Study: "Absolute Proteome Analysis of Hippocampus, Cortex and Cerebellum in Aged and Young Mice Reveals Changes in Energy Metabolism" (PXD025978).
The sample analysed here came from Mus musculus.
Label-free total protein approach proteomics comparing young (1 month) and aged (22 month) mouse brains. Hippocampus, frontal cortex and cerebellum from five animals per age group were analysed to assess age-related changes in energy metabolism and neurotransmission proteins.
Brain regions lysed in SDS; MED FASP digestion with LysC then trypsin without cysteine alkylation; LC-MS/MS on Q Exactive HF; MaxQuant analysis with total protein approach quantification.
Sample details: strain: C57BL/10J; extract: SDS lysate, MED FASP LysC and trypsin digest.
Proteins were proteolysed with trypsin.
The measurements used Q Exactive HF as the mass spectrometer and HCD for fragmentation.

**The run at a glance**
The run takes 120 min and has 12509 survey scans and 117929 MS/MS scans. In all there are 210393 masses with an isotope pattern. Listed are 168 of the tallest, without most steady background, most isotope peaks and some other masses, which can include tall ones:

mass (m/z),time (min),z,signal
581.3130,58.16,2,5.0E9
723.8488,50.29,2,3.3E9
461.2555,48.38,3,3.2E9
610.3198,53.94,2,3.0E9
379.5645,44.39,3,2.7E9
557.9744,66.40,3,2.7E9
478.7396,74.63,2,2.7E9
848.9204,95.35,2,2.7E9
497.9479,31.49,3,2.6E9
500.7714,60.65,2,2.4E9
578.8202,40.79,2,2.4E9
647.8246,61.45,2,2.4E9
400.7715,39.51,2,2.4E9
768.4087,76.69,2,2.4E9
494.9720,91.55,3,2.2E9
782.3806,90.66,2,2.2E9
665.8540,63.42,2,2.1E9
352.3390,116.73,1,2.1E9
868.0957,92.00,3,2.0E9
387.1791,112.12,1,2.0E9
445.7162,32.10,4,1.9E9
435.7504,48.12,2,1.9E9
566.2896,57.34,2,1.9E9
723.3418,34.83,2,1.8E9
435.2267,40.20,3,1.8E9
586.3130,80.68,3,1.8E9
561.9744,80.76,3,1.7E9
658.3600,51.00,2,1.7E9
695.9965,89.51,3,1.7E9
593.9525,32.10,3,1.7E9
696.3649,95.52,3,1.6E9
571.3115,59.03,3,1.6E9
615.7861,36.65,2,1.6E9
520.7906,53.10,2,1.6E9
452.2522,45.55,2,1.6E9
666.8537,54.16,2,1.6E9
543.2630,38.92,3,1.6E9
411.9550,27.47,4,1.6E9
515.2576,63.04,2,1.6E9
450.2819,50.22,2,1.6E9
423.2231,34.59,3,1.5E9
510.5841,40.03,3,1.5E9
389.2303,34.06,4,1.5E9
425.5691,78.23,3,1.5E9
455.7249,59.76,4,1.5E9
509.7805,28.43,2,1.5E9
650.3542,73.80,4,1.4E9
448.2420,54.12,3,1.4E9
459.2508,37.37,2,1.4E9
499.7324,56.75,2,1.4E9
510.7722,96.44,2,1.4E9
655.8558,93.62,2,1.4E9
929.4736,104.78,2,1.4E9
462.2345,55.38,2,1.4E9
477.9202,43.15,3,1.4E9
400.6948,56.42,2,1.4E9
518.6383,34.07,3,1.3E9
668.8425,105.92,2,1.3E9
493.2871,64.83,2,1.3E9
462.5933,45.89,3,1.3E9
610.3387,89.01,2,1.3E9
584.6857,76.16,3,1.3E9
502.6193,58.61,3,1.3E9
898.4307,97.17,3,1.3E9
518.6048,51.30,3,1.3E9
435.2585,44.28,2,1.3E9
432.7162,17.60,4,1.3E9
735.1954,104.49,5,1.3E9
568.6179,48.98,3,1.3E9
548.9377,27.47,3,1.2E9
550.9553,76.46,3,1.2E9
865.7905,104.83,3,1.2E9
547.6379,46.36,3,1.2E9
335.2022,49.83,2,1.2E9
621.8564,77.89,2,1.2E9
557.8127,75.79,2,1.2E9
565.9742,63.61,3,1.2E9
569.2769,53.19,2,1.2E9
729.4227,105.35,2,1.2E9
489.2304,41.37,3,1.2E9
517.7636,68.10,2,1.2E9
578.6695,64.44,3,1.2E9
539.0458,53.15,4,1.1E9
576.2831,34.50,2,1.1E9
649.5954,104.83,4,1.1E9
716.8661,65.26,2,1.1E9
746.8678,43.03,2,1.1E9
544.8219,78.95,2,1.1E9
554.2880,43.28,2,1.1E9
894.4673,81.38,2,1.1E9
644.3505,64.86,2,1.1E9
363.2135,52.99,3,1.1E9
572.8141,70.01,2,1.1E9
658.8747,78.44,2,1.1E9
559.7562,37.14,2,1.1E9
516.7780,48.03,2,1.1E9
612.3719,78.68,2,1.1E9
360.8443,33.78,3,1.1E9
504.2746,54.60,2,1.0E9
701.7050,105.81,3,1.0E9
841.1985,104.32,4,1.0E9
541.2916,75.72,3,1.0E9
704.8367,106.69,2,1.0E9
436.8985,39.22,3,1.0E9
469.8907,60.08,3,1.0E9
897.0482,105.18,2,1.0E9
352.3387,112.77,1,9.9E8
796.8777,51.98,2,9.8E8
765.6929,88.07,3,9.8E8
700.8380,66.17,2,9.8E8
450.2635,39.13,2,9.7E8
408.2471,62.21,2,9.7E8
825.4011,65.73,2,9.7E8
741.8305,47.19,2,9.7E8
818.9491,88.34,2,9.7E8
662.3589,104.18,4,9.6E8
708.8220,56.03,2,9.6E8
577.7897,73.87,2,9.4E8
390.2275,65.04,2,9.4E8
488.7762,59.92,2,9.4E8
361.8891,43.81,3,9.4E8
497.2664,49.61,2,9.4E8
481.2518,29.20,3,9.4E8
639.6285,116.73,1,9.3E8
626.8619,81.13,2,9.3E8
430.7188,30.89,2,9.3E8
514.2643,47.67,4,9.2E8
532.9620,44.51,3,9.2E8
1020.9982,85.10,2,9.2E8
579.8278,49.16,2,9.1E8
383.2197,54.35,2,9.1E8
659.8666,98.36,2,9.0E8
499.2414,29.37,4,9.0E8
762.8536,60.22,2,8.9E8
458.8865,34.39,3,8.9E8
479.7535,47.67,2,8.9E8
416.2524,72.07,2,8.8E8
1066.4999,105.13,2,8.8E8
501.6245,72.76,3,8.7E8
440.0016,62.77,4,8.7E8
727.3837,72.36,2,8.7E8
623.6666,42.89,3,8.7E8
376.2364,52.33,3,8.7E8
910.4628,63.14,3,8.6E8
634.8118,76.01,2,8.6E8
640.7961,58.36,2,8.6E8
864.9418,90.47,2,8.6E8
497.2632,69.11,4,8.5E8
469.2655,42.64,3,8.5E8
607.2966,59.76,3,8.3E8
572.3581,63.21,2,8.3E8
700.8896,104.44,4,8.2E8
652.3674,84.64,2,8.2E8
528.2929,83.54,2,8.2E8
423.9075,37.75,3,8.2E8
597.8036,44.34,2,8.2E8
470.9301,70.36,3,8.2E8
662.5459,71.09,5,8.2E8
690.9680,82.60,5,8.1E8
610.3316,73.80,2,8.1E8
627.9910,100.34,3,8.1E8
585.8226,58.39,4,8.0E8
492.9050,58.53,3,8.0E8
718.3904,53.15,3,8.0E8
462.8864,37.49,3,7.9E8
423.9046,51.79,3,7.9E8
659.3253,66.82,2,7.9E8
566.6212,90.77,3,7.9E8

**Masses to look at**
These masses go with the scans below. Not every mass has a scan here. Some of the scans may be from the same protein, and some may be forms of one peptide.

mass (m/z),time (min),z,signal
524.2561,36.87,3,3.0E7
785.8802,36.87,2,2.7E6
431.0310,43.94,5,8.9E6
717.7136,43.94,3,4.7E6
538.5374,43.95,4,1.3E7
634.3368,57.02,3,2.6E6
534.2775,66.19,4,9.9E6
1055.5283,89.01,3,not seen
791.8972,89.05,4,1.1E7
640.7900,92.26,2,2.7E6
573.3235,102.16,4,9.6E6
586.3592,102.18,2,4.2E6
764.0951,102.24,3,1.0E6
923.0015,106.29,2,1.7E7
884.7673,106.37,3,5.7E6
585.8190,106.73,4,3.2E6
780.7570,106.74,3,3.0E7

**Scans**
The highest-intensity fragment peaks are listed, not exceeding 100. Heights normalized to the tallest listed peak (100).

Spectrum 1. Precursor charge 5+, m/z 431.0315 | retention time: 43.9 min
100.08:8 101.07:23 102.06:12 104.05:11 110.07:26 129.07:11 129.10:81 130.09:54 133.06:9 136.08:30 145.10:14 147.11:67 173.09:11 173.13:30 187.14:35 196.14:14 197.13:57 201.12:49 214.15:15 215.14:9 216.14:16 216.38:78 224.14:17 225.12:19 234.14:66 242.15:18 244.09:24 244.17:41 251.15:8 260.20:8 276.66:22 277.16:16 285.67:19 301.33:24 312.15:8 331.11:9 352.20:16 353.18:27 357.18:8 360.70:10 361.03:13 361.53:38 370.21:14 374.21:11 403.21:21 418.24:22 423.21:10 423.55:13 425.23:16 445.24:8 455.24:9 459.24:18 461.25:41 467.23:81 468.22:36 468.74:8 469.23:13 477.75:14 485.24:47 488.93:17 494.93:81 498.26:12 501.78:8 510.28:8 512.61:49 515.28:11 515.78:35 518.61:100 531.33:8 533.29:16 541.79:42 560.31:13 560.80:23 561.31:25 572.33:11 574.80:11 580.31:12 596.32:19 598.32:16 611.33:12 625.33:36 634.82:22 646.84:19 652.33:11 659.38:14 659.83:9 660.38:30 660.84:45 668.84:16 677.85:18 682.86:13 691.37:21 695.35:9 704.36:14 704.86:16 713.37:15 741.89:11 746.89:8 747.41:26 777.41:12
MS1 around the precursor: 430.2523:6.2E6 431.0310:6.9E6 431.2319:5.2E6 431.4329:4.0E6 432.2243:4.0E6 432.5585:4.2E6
Putative peptide: QLQDIATLADQRRAAHESK (very strong, 99%)
From: Importin-7 (Ipo7, Q9EPL8)
Peak labels:
101.07	a1
102.06	Imm-E
110.07	Imm-H
129.10	y1-H2O
130.09	y1-NH3
147.11	y1
173.09	y3-H2O++
187.14	int. TL-CO
197.13	int. TL-H2O
214.15	a2
215.14	int. TL
216.14	y2-H2O
224.14	b2-H2O
225.12	b2-NH3
234.14	y2
242.15	b2
244.09	int. QD
352.20	b3-H2O
353.18	b3-NH3
357.18	int. LQD
361.53	y9+++
370.21	b3
423.55	y11+++
461.25	y12+++
467.23	b4-H2O
485.24	b4
494.93	y13+++
518.61	y14+++
533.29	y9-NH3++
541.79	y9++
580.31	b5-H2O
598.32	b5
634.82	y11++
652.33	b6-NH3
668.84	b12-NH3++
682.86	y12-NH3++
691.37	y12++
741.89	y13++
777.41	y14++

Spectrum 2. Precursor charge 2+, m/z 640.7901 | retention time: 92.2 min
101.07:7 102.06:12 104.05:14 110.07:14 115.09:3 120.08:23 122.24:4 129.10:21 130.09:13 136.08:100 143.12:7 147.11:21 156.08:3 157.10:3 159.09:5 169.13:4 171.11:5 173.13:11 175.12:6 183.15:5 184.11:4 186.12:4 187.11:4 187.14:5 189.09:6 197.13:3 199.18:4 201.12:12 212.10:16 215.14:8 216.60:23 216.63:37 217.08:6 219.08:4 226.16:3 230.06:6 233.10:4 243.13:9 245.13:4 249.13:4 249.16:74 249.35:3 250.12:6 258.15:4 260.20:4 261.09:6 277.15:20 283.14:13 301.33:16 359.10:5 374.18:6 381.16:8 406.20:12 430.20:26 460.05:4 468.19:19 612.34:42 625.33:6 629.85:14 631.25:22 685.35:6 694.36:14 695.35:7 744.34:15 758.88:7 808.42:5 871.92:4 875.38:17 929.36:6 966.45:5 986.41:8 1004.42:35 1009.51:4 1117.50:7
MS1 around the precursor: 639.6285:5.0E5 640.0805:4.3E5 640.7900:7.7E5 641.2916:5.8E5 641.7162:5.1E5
Putative peptide: YLEMIYSMCK (very strong, 99%)
From: Importin-7 (Ipo7, Q9EPL8)
Peak labels:
102.06	Imm-E
104.05	Imm-M
129.10	y1-H2O
130.09	y1-NH3
136.08	Imm-Y
147.11	y1
215.14	int. LE-CO
219.08	int. SM
233.10	y2-NH3
243.13	int. LE
245.13	int. MI
249.16	a2
250.12	y2
261.09	int. EM
277.15	b2
374.18	int. LEM
381.16	y3
406.20	b3
468.19	y4
631.25	y5
744.34	y6
875.38	y7
986.41	y8-H2O
1004.42	y8
1117.50	y9

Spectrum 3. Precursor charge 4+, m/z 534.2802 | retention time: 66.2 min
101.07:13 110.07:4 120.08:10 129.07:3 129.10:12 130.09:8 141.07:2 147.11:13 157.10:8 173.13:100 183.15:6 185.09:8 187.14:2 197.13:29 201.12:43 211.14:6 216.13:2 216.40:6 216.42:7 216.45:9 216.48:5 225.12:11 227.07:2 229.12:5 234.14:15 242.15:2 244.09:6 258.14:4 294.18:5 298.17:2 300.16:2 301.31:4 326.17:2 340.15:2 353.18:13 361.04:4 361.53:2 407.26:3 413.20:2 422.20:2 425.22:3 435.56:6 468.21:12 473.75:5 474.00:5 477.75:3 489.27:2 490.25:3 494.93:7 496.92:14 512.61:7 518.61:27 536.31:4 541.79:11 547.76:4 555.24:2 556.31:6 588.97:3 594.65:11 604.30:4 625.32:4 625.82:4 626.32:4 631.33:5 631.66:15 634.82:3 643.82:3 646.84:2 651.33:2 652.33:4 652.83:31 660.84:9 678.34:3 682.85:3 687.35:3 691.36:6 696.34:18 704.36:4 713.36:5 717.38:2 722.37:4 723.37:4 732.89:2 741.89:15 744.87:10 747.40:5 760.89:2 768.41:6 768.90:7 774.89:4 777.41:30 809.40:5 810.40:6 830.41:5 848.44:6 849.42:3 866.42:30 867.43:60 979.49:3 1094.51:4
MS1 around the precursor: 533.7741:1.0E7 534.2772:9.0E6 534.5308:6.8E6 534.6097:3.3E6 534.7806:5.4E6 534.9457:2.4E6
Compared with scan 1, the neutral mass is about 17.03 Da lighter. Shared peaks include that scan's y9++, y9+++, y11++, y12++, y13++, y13+++, y14++ and y14+++. Shifted by that mass: scan 1's b2 to 225.12, b3 to 353.18, b4 to 468.21.
Putative peptide: [Gln->pyro-Glu]-QLQDIATLADQRRAAHESK (very strong, 99%)
From: Importin-7 (Ipo7, Q9EPL8)
Peak labels:
101.07	Imm-Q
110.07	Imm-H
129.10	y1-H2O
130.09	y1-NH3
147.11	y1
197.13	a2
216.13	y2-H2O
225.12	b2
234.14	y2
300.16	int. DIA
353.18	b3
361.53	y9+++
468.21	b4
494.93	y13+++
518.61	y14+++
541.79	y9++
556.31	y15+++
594.65	y16+++
625.82	y11-H2O++
626.32	y11-H2O++ M+1
634.82	y11++
652.33	b6
682.85	y12-NH3++
691.36	y12++
732.89	y13-H2O++
741.89	y13++
768.41	y14-H2O++
768.90	y14-NH3++
777.41	y14++
Further peaks fit a co-eluting peptide: SLGSADELFK, charge 2, m/z 533.78; its peaks: b2 201.12, b3 258.14, y2 294.18, y3 407.26, y4 536.31, y5 651.33, y6 722.37, y7 809.40, y8 866.42

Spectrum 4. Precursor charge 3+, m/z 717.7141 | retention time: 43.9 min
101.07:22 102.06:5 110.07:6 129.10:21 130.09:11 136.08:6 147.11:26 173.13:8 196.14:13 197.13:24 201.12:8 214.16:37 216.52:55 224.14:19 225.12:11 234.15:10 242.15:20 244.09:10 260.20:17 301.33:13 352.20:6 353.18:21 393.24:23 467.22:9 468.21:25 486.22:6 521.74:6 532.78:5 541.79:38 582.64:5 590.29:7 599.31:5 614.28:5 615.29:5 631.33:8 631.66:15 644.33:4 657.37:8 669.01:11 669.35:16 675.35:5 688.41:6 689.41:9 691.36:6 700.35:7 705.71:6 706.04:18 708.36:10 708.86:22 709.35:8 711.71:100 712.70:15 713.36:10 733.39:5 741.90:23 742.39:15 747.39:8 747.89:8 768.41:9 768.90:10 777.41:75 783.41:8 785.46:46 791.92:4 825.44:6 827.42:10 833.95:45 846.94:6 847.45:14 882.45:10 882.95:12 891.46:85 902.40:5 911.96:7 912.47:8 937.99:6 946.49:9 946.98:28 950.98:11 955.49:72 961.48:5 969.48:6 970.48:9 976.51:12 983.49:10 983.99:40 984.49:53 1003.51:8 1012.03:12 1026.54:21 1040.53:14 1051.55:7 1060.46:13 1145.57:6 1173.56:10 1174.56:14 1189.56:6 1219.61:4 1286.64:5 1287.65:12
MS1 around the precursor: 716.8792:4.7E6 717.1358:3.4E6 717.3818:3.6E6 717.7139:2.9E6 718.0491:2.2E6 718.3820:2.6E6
The same neutral mass as scan 1, in a different charge state and at about the same time. Recurring here: scan 1's b2, y1, y2, y9++, y12++, y13++ and y14++.
Putative peptide: QLQDIATLADQRRAAHESK (very strong, 99%)
From: Importin-7 (Ipo7, Q9EPL8)
Peak labels:
101.07	a1
102.06	Imm-E
110.07	Imm-H
129.10	y1-H2O
130.09	y1-NH3
147.11	y1
214.16	a2
224.14	b2-H2O
225.12	b2-NH3
234.15	y2
242.15	b2
244.09	int. QD
352.20	b3-H2O
353.18	b3-NH3
467.22	b4-H2O
468.21	b4-NH3
532.78	y9-H2O++
541.79	y9++
599.31	y10++
669.35	b6
691.36	y12++
711.71	precursor-H2O+++
741.90	y13++
768.90	y14-NH3++
777.41	y14++
825.44	y15-NH3++
833.95	y15++
882.45	y16-H2O++
882.95	y16-NH3++
891.46	y16++
946.49	y17-H2O++
946.98	y17-NH3++
950.98	b17-NH3++
955.49	y17++
1012.03	y18++
1051.55	b10-H2O

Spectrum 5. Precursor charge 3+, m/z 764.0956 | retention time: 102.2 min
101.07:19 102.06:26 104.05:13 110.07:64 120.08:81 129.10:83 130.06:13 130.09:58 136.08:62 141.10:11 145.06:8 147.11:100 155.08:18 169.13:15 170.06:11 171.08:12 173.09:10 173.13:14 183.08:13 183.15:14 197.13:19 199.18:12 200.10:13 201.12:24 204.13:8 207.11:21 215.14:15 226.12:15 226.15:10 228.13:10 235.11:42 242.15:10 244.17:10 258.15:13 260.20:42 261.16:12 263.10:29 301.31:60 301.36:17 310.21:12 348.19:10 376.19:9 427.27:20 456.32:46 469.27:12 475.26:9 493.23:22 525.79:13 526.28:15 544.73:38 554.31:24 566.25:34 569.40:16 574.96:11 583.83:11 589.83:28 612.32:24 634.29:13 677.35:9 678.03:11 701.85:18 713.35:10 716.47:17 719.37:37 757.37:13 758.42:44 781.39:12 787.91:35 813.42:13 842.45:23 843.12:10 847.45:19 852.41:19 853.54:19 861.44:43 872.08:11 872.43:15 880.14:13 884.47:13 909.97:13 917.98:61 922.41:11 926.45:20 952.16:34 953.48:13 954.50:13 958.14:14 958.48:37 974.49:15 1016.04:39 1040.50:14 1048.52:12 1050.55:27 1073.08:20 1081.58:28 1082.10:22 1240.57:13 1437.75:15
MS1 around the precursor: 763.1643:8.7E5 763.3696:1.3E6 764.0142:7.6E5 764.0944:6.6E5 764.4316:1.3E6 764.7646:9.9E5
Putative peptide: KPEERSPLVAAMQHFLPVLK (very strong, 99%)
From: Importin-7 (Ipo7, Q9EPL8)
Peak labels:
101.07	Imm-Q
102.06	Imm-E
104.05	Imm-M
110.07	Imm-H
120.08	Imm-F
129.10	y1-H2O
130.09	y1-NH3
147.11	y1
226.15	b2
242.15	int. VAA
260.20	y2
310.21	int. PLV
427.27	y7++
456.32	y4
469.27	b8++
526.28	int. QHFL
554.31	b10++
569.40	y5
583.83	y10-NH3++
589.83	b11++
716.47	y6
719.37	b13++
758.42	precursor-NH3+++
787.91	b14++
853.54	y7
861.44	b15++
917.98	b16++
1016.04	b18++
1073.08	y19-NH3++
1081.58	y19++
1437.75	b13

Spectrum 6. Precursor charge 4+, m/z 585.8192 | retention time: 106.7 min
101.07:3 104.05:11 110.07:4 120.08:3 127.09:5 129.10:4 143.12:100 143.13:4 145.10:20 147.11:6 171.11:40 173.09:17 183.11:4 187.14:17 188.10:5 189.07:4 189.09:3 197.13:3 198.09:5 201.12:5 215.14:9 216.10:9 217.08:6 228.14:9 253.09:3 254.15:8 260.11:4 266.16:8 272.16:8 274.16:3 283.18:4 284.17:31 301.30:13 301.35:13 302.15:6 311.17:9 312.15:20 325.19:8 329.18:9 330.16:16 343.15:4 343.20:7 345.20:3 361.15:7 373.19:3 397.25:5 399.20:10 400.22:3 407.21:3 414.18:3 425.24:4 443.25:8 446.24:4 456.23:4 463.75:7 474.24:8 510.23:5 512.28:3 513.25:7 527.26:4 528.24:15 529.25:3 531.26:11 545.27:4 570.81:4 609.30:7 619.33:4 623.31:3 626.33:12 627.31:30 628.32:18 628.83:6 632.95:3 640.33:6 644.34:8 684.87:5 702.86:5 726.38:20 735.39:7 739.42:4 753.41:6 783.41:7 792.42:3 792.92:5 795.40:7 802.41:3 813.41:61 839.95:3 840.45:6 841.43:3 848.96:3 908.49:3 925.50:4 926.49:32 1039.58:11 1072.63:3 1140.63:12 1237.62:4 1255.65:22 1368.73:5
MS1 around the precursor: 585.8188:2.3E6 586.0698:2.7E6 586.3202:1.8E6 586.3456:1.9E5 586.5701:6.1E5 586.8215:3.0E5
Putative peptide: AVTAMGILNTIDTLLSVVEDHK (very strong, 99%)
From: Importin-7 (Ipo7, Q9EPL8)
Peak labels:
104.05	Imm-M
110.07	Imm-H
129.10	y1-H2O
143.12	a2
145.10	int. TA-CO
147.11	y1
171.11	b2
173.09	int. TA
183.11	int. VT-H2O
187.14	int. TI-CO
188.10	int. NT-CO
189.07	int. MG
189.09	int. DT-CO
197.13	int. TI-H2O
198.09	int. NT-H2O
201.12	int. VT
215.14	int. TI
216.10	int. NT
217.08	int. DT
228.14	int. LN
253.09	int. DH
254.15	b3-H2O
260.11	int. AMG
266.16	y2-H2O
272.16	b3
284.17	y2
302.15	int. MGI
311.17	int. LNT-H2O
312.15	int. TID-H2O
325.19	b4-H2O
329.18	int. LNT
330.16	int. TID
343.20	b4
361.15	int. TAMG
373.19	int. AMGI
399.20	y3
407.21	y7++
443.25	int. IDTL
446.24	a5
456.23	b5-H2O
463.75	y8++
474.24	b5
510.23	y4-H2O
513.25	b6-H2O
528.24	y4
531.26	b6
570.81	y10++
609.30	y5-H2O
619.33	y11-H2O++
626.33	b7-H2O
627.31	y5
628.32	y11++
644.34	b7
684.87	y12++
726.38	y6
735.39	y13++
739.42	b8-H2O
783.41	y14-H2O++
792.42	y14++
795.40	y7-H2O
813.41	y7
839.95	y15-H2O++
840.45	y15-NH3++
848.96	y15++
908.49	y8-H2O
925.50	y17-NH3++
926.49	y8
1039.58	y9
1140.63	y10
1237.62	y11-H2O
1255.65	y11
1368.73	y12

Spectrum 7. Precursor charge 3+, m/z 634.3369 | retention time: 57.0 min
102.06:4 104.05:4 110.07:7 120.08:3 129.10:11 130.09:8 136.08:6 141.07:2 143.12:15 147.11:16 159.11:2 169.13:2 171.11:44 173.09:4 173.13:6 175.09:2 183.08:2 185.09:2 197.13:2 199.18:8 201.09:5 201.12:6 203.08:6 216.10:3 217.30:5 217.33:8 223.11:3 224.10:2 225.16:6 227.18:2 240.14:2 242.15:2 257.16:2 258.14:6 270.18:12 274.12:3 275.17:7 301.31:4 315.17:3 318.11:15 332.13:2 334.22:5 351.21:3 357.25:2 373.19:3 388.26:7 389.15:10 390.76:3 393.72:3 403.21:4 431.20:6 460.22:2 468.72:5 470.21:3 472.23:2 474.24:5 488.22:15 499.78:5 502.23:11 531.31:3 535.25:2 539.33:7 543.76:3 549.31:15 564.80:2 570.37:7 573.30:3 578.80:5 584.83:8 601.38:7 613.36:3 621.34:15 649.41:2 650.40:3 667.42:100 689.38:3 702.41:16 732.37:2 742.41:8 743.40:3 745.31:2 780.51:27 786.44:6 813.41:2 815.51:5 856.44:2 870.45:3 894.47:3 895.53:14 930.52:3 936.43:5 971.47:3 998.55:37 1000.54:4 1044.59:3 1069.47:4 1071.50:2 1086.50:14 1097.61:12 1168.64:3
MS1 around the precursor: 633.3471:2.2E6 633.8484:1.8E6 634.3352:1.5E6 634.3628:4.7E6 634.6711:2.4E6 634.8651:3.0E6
Putative peptide: IIRETENDDLTNVIQK (very strong, 99%)
From: Importin-7 (Ipo7, Q9EPL8)
Peak labels:
102.06	Imm-E
129.10	y1-H2O
130.09	y1-NH3
147.11	y1
199.18	a2
227.18	b2
257.16	y2-H2O
258.14	y2-NH3
275.17	y2
388.26	y3
535.25	b9-NH3++
543.76	b9++
601.38	y5
613.36	b5
702.41	y6
742.41	b6
815.51	y7
856.44	b7
894.47	y15++
930.52	y8
971.47	b8
1069.47	b9-NH3
1086.50	b9

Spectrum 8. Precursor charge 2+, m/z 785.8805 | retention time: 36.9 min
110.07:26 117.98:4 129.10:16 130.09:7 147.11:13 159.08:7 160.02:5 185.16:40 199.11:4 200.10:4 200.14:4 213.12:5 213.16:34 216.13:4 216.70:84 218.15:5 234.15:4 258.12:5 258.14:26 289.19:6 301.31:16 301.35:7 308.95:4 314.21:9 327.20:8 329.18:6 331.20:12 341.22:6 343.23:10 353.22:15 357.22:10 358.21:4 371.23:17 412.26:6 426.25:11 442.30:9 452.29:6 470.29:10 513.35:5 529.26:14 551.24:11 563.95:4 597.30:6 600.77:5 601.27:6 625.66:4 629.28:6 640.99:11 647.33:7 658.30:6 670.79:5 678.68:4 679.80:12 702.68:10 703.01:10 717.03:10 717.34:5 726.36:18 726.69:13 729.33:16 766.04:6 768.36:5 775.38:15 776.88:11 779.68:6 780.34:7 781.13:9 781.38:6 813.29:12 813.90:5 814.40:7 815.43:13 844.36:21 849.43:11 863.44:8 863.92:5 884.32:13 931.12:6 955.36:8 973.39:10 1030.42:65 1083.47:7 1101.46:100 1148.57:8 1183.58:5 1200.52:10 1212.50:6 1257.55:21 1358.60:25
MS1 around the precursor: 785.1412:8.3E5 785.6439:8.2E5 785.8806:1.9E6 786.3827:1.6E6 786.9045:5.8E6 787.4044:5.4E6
Putative peptide: VLTGVAGEDAECHAAK (very strong, 99%)
From: Importin-7 (Ipo7, Q9EPL8)
Peak labels:
110.07	Imm-H
129.10	y1-H2O
130.09	y1-NH3
147.11	y1
159.08	int. TG
185.16	a2
200.14	y2-H2O
213.16	b2
218.15	y2
258.14	int. TGV
289.19	y3
314.21	b3
329.18	int. TGVA
343.23	a4
353.22	b4-H2O
371.23	b4
426.25	y4
442.30	a5
452.29	b5-H2O
470.29	b5
529.26	y5
551.24	y11++
600.77	y12++
629.28	y13++
658.30	y6
670.79	y14-H2O++
679.80	y14++
729.33	y7
776.88	precursor-H2O++
844.36	y8
973.39	y9
1030.42	y10
1083.47	y11-H2O
1101.46	y11
1200.52	y12
1257.55	y13
1358.60	y14

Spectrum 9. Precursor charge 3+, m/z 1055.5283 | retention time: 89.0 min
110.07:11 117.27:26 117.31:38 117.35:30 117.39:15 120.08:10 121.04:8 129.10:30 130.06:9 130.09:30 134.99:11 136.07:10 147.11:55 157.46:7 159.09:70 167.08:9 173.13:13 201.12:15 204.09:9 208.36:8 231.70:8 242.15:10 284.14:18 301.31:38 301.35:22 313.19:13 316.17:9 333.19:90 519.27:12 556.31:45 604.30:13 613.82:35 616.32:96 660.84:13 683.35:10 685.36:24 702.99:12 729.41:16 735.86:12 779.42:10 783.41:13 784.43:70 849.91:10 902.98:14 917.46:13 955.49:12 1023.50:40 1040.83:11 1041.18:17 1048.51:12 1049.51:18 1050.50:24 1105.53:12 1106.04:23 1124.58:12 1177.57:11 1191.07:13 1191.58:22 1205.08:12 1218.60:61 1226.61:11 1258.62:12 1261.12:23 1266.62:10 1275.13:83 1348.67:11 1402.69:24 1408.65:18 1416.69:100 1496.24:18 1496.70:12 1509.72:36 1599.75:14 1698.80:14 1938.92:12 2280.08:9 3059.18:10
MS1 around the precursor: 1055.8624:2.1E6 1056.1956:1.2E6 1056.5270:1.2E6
Putative peptide: TVVNRDVPNETLQVEEDDRPELPWWK (very strong, 99%)
From: Importin-7 (Ipo7, Q9EPL8)
Peak labels:
129.10	y1-H2O
130.09	y1-NH3
147.11	y1
159.09	Imm-W
173.13	a2
201.12	b2
242.15	int. LQ
284.14	int. PW
313.19	int. VVN
316.17	y2-NH3
333.19	y2
519.27	y3
556.31	y8++
604.30	b11-H2O++
613.82	y9++
616.32	y4
660.84	b12-H2O++
685.36	b6
729.41	y5
735.86	y11++
783.41	b14++
784.43	b7
849.91	y13++
955.49	y7
1049.51	precursor-H2O+++
1105.53	b19++
1106.04	b19++ M+1
1124.58	b10
1191.07	y19++
1191.58	y19++ M+1
1218.60	b21++
1226.61	y9
1266.62	b22-NH3++
1275.13	b22++
1416.69	b24++
1509.72	b25++
1599.75	y12
1698.80	y13
1938.92	b17

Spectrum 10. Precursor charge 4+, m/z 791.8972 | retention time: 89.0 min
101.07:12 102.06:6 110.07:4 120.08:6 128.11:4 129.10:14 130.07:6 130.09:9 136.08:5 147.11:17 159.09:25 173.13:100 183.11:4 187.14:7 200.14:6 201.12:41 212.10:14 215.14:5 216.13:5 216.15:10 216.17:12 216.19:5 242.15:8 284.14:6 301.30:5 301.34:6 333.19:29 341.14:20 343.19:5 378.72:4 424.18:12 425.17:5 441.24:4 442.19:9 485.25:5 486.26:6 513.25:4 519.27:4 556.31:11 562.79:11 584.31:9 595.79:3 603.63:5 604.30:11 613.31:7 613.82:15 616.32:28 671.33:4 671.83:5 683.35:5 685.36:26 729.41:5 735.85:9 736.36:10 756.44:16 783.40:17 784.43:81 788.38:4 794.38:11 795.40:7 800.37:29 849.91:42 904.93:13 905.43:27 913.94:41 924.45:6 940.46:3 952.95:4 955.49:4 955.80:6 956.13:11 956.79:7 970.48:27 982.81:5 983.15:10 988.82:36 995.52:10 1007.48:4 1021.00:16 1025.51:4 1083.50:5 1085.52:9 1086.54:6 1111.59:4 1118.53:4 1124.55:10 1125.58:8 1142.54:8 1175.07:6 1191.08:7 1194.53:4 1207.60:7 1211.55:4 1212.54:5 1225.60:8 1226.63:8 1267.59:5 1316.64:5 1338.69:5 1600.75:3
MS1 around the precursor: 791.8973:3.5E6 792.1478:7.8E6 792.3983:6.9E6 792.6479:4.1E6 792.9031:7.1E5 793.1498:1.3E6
Same neutral mass as scan 9, in a different charge state and at about the same time. Recurring here: scan 9's y5, y7, y8++, y9, y9++, y11++, y13++ and y19++.
Putative peptide: TVVNRDVPNETLQVEEDDRPELPWWK (very strong, 99%)
From: Importin-7 (Ipo7, Q9EPL8)
Peak labels:
101.07	Imm-Q
102.06	Imm-E
129.10	y1-H2O
130.09	y1-NH3
147.11	y1
159.09	Imm-W
173.13	a2
183.11	b2-H2O
187.14	int. TL-CO
201.12	b2
212.10	int. PN
215.14	int. TL
242.15	int. LQ
284.14	int. PW
333.19	y2
341.14	int. PNE
441.24	b8++
442.19	int. PNET
485.25	int. VNRD
519.27	y3
556.31	y8++
562.79	b10++
604.30	b11-H2O++
613.31	b11++
613.82	y9++
616.32	y4
671.33	y10++
671.83	y10++ M+1
685.36	b6
729.41	y5
735.85	y11++
736.36	y11++ M+1
756.44	a7
784.43	b7
794.38	y19+++
800.37	y12++
849.91	y13++
904.93	y14-H2O++
905.43	y14-NH3++
913.94	y14++
955.49	y7
955.80	y23+++
956.13	y23+++ M+1
970.48	y15++
988.82	y24+++
995.52	b9
1021.00	y16++
1085.52	y17++
1111.59	y8
1124.55	b10
1142.54	y18++
1191.08	y19++
1207.60	b11-H2O
1225.60	b11
1226.63	y9
1338.69	b12

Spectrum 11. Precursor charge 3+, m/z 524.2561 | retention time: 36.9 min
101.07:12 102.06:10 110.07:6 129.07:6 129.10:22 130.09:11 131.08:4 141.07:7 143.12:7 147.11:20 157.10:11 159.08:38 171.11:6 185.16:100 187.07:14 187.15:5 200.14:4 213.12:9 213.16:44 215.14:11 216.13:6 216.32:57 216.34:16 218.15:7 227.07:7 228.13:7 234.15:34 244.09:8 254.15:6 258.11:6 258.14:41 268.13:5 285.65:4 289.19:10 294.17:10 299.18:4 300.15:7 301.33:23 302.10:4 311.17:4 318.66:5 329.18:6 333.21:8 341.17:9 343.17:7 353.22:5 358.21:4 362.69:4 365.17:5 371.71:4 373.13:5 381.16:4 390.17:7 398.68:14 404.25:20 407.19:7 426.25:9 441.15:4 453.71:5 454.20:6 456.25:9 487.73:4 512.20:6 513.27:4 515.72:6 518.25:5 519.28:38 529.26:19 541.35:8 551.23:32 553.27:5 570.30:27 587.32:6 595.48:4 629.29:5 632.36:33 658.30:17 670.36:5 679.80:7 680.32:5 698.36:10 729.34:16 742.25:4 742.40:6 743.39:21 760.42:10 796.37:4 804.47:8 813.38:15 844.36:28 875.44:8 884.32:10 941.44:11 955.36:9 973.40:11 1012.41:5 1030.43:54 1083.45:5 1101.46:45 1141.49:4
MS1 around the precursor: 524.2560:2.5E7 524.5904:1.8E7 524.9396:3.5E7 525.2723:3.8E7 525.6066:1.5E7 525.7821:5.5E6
Same neutral mass as scan 8, at another charge and at about the same time. Recurring here: scan 8's y7, y8, y9, y10, y11, y11++, y13++ and y14++.
Putative peptide: VLTGVAGEDAECHAAK (very strong, 99%)
From: Importin-7 (Ipo7, Q9EPL8)
Peak labels:
102.06	Imm-E
110.07	Imm-H
129.10	y1-H2O
130.09	y1-NH3
147.11	y1
185.16	a2
200.14	y2-H2O
213.16	b2
218.15	y2
228.13	int. GVA
258.14	int. TGV
289.19	y3
329.18	int. TGVA
353.22	b4-H2O
365.17	y7++
373.13	int. AGED
426.25	y4
441.15	int. AECH
515.72	y10++
518.25	precursor-H2O+++
529.26	y5
551.23	y11++
629.29	y13++
658.30	y6
679.80	y14++
729.34	y7
844.36	y8
973.40	y9
1012.41	y10-H2O
1030.43	y10
1083.45	y11-H2O
1101.46	y11

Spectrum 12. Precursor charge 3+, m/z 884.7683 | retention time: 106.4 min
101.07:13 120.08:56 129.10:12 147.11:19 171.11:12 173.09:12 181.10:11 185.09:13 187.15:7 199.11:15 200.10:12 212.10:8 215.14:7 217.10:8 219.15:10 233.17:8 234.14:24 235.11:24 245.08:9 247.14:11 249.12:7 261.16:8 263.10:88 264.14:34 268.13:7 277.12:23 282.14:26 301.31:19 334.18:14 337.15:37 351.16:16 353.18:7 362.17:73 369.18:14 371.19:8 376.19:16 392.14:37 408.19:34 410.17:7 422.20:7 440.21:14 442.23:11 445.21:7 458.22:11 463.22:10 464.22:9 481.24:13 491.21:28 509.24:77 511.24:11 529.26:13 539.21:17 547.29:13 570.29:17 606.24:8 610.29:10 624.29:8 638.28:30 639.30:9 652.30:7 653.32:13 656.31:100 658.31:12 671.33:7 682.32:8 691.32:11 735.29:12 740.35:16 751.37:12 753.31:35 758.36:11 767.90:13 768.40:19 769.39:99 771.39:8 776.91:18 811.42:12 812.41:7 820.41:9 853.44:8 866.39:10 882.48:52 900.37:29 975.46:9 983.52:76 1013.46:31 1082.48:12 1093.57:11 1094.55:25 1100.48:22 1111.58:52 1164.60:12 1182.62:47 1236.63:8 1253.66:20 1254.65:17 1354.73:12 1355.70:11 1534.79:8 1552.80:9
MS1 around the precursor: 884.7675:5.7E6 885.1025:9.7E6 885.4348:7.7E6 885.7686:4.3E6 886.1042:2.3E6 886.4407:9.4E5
Putative peptide: FDVFEDFISPTTAAQTLLFTACSK (very strong, 99%)
From: Importin-7 (Ipo7, Q9EPL8)
Peak labels:
101.07	Imm-Q
120.08	Imm-F
129.10	y1-H2O
147.11	y1
171.11	int. PT-CO
173.09	int. TA
181.10	int. PT-H2O
185.09	int. SP
187.15	int. TL-CO
199.11	int. PT
200.10	int. AQ
215.14	int. TL
219.15	int. VF-CO
233.17	int. FI-CO
234.14	y2
235.11	a2
245.08	int. ED
247.14	int. VF
249.12	int. FT
261.16	int. FI
263.10	b2
277.12	int. FE
334.18	a3
337.15	y3
362.17	b3
371.19	int. PTTA
376.19	int. VFE
392.14	int. FED
408.19	y4
442.23	int. PTTAA
481.24	a4
491.21	int. DVFE
509.24	b4
539.21	int. FEDF
547.29	y10-H2O++
570.29	int. PTTAAQ
610.29	a5
638.28	b5
656.31	y6
735.29	b6-H2O
751.37	y7-H2O
753.31	b6
767.90	y15-H2O++
768.40	y15-NH3++
769.39	y7
776.91	y15++
811.42	y16-H2O++
820.41	y16++
882.48	y8
900.37	b7
983.52	y9
1013.46	b8
1082.48	b9-H2O
1093.57	y10-H2O
1094.55	y10-NH3
1100.48	b9
1111.58	y10
1164.60	y11-H2O
1182.62	y11
1236.63	y12-NH3
1253.66	y12
1534.79	y15-H2O
1552.80	y15

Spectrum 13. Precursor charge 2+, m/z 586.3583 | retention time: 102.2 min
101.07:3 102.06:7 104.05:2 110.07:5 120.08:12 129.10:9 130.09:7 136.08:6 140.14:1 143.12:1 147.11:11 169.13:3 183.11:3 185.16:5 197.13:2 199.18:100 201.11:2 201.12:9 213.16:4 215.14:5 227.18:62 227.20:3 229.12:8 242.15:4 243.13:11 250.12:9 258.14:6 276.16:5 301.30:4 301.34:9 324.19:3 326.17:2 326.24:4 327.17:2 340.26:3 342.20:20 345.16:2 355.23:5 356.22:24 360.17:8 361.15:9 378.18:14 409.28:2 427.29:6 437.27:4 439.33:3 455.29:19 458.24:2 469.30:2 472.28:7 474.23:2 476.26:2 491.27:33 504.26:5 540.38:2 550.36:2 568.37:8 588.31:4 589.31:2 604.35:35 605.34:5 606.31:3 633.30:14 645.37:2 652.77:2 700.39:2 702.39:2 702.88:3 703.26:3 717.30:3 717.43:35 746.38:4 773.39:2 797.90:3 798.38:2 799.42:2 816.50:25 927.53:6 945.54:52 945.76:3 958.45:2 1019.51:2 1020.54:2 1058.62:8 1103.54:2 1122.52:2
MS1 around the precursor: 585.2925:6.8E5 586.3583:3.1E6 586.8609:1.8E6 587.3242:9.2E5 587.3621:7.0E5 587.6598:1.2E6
Putative peptide: LLEVIILQCK (very strong, 99%)
From: Importin-7 (Ipo7, Q9EPL8) (or a close relative)
Peak labels:
101.07	Imm-Q
102.06	Imm-E
129.10	y1-H2O
130.09	y1-NH3
147.11	y1
185.16	int. VI-CO
199.18	a2
201.12	int. EV-CO
213.16	int. VI
215.14	int. LE-CO
227.18	b2
229.12	int. EV
242.15	int. LQ
243.13	int. LE
250.12	y2
324.19	int. LEV-H2O
326.24	int. VII
340.26	int. IIL
342.20	int. LEV
345.16	int. LQC
355.23	int. ILQ
356.22	b3
360.17	y3-H2O
361.15	y3-NH3
378.18	y3
427.29	a4
437.27	b4-H2O
439.33	int. VIIL
455.29	b4
458.24	int. ILQC
491.27	y4
540.38	a5
550.36	b5-H2O
568.37	b5
604.35	y5
717.43	y6
816.50	y7
927.53	y8-H2O
945.54	y8
1058.62	y9

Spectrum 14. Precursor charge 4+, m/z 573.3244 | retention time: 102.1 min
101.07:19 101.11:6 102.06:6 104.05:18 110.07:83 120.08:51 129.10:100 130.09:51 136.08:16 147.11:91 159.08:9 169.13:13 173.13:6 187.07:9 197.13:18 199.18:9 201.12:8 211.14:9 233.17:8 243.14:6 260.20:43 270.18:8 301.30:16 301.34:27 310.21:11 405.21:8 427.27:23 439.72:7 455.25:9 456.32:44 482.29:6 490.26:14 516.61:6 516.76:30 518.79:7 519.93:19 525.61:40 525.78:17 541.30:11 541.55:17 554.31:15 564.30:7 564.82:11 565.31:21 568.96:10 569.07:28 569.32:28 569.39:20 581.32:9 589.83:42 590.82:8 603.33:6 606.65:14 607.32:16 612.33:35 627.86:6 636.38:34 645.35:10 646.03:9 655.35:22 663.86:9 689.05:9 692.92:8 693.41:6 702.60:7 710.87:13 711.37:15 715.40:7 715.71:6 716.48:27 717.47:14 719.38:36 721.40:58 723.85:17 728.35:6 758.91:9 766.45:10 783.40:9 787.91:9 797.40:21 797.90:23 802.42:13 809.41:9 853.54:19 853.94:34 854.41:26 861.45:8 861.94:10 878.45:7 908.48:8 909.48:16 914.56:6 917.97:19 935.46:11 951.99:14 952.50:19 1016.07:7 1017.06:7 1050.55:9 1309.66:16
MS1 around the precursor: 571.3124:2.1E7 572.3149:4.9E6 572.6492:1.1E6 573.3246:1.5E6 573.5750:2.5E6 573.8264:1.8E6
The same neutral mass as scan 5, at another charge and at about the same time. Recurring here: that scan's b16++, y1, y2, y4, y5, y6, y7 and y7++.
Putative peptide: KPEERSPLVAAMQHFLPVLK (very strong, 99%)
From: Importin-7 (Ipo7, Q9EPL8)
Peak labels:
101.07	Imm-Q
101.11	a1
102.06	Imm-E
104.05	Imm-M
110.07	Imm-H
120.08	Imm-F
129.10	y1-H2O
130.09	y1-NH3
147.11	y1
169.13	int. PV-CO
197.13	int. PV
211.14	int. PL
260.20	y2
310.21	int. PLV
427.27	y7++
456.32	y4
518.79	b9++
525.61	b14+++
541.30	y19++++
541.55	y19++++ M+1
554.31	b10++
569.07	precursor-NH3++++
569.32	precursor-NH3++++ M+1
569.39	y5
581.32	b11-NH3++
589.83	b11++
612.33	b16+++
627.86	y11++
646.03	y17+++
655.35	b12++
689.05	y18+++
710.87	b13-NH3++
711.37	b13-NH3++ M+1
715.40	b19+++
716.48	y6
719.38	b13++
721.40	y19+++
787.91	b14++
853.54	y7
861.45	b15++
909.48	b16-NH3++
917.97	b16++

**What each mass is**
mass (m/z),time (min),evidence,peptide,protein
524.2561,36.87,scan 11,VLTGVAGEDAECHAAK,Ipo7
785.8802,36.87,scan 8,VLTGVAGEDAECHAAK,Ipo7
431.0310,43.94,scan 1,QLQDIATLADQRRAAHESK,Ipo7
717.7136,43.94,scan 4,QLQDIATLADQRRAAHESK,Ipo7
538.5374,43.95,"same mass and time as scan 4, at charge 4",QLQDIATLADQRRAAHESK,Ipo7
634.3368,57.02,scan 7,IIRETENDDLTNVIQK,Ipo7
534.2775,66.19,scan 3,[Gln->pyro-Glu]-QLQDIATLADQRRAAHESK,Ipo7
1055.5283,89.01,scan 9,TVVNRDVPNETLQVEEDDRPELPWWK,Ipo7
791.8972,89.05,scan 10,TVVNRDVPNETLQVEEDDRPELPWWK,Ipo7
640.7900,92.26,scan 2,YLEMIYSMCK,Ipo7
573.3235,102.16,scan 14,KPEERSPLVAAMQHFLPVLK,Ipo7
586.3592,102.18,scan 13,LLEVIILQCK,Ipo7 (or a close relative)
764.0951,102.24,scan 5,KPEERSPLVAAMQHFLPVLK,Ipo7
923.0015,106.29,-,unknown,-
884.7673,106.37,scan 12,FDVFEDFISPTTAAQTLLFTACSK,Ipo7
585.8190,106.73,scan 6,AVTAMGILNTIDTLLSVVEDHK,Ipo7
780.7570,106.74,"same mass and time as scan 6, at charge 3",AVTAMGILNTIDTLLSVVEDHK,Ipo7

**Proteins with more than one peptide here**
- Scans 1, 2, 3, 4, 5, 6, 7, 8, 9, 10, 11, 12, 13 and 14: 9 peptides of Importin-7 (Ipo7, Q9EPL8). These scans cover residues 163-182, 234-259, 380-403, 549-564, 605-626, 714-723, 725-750 and 991-1009 of its 1038 residues. 1 of the peptides could also come from a close relative.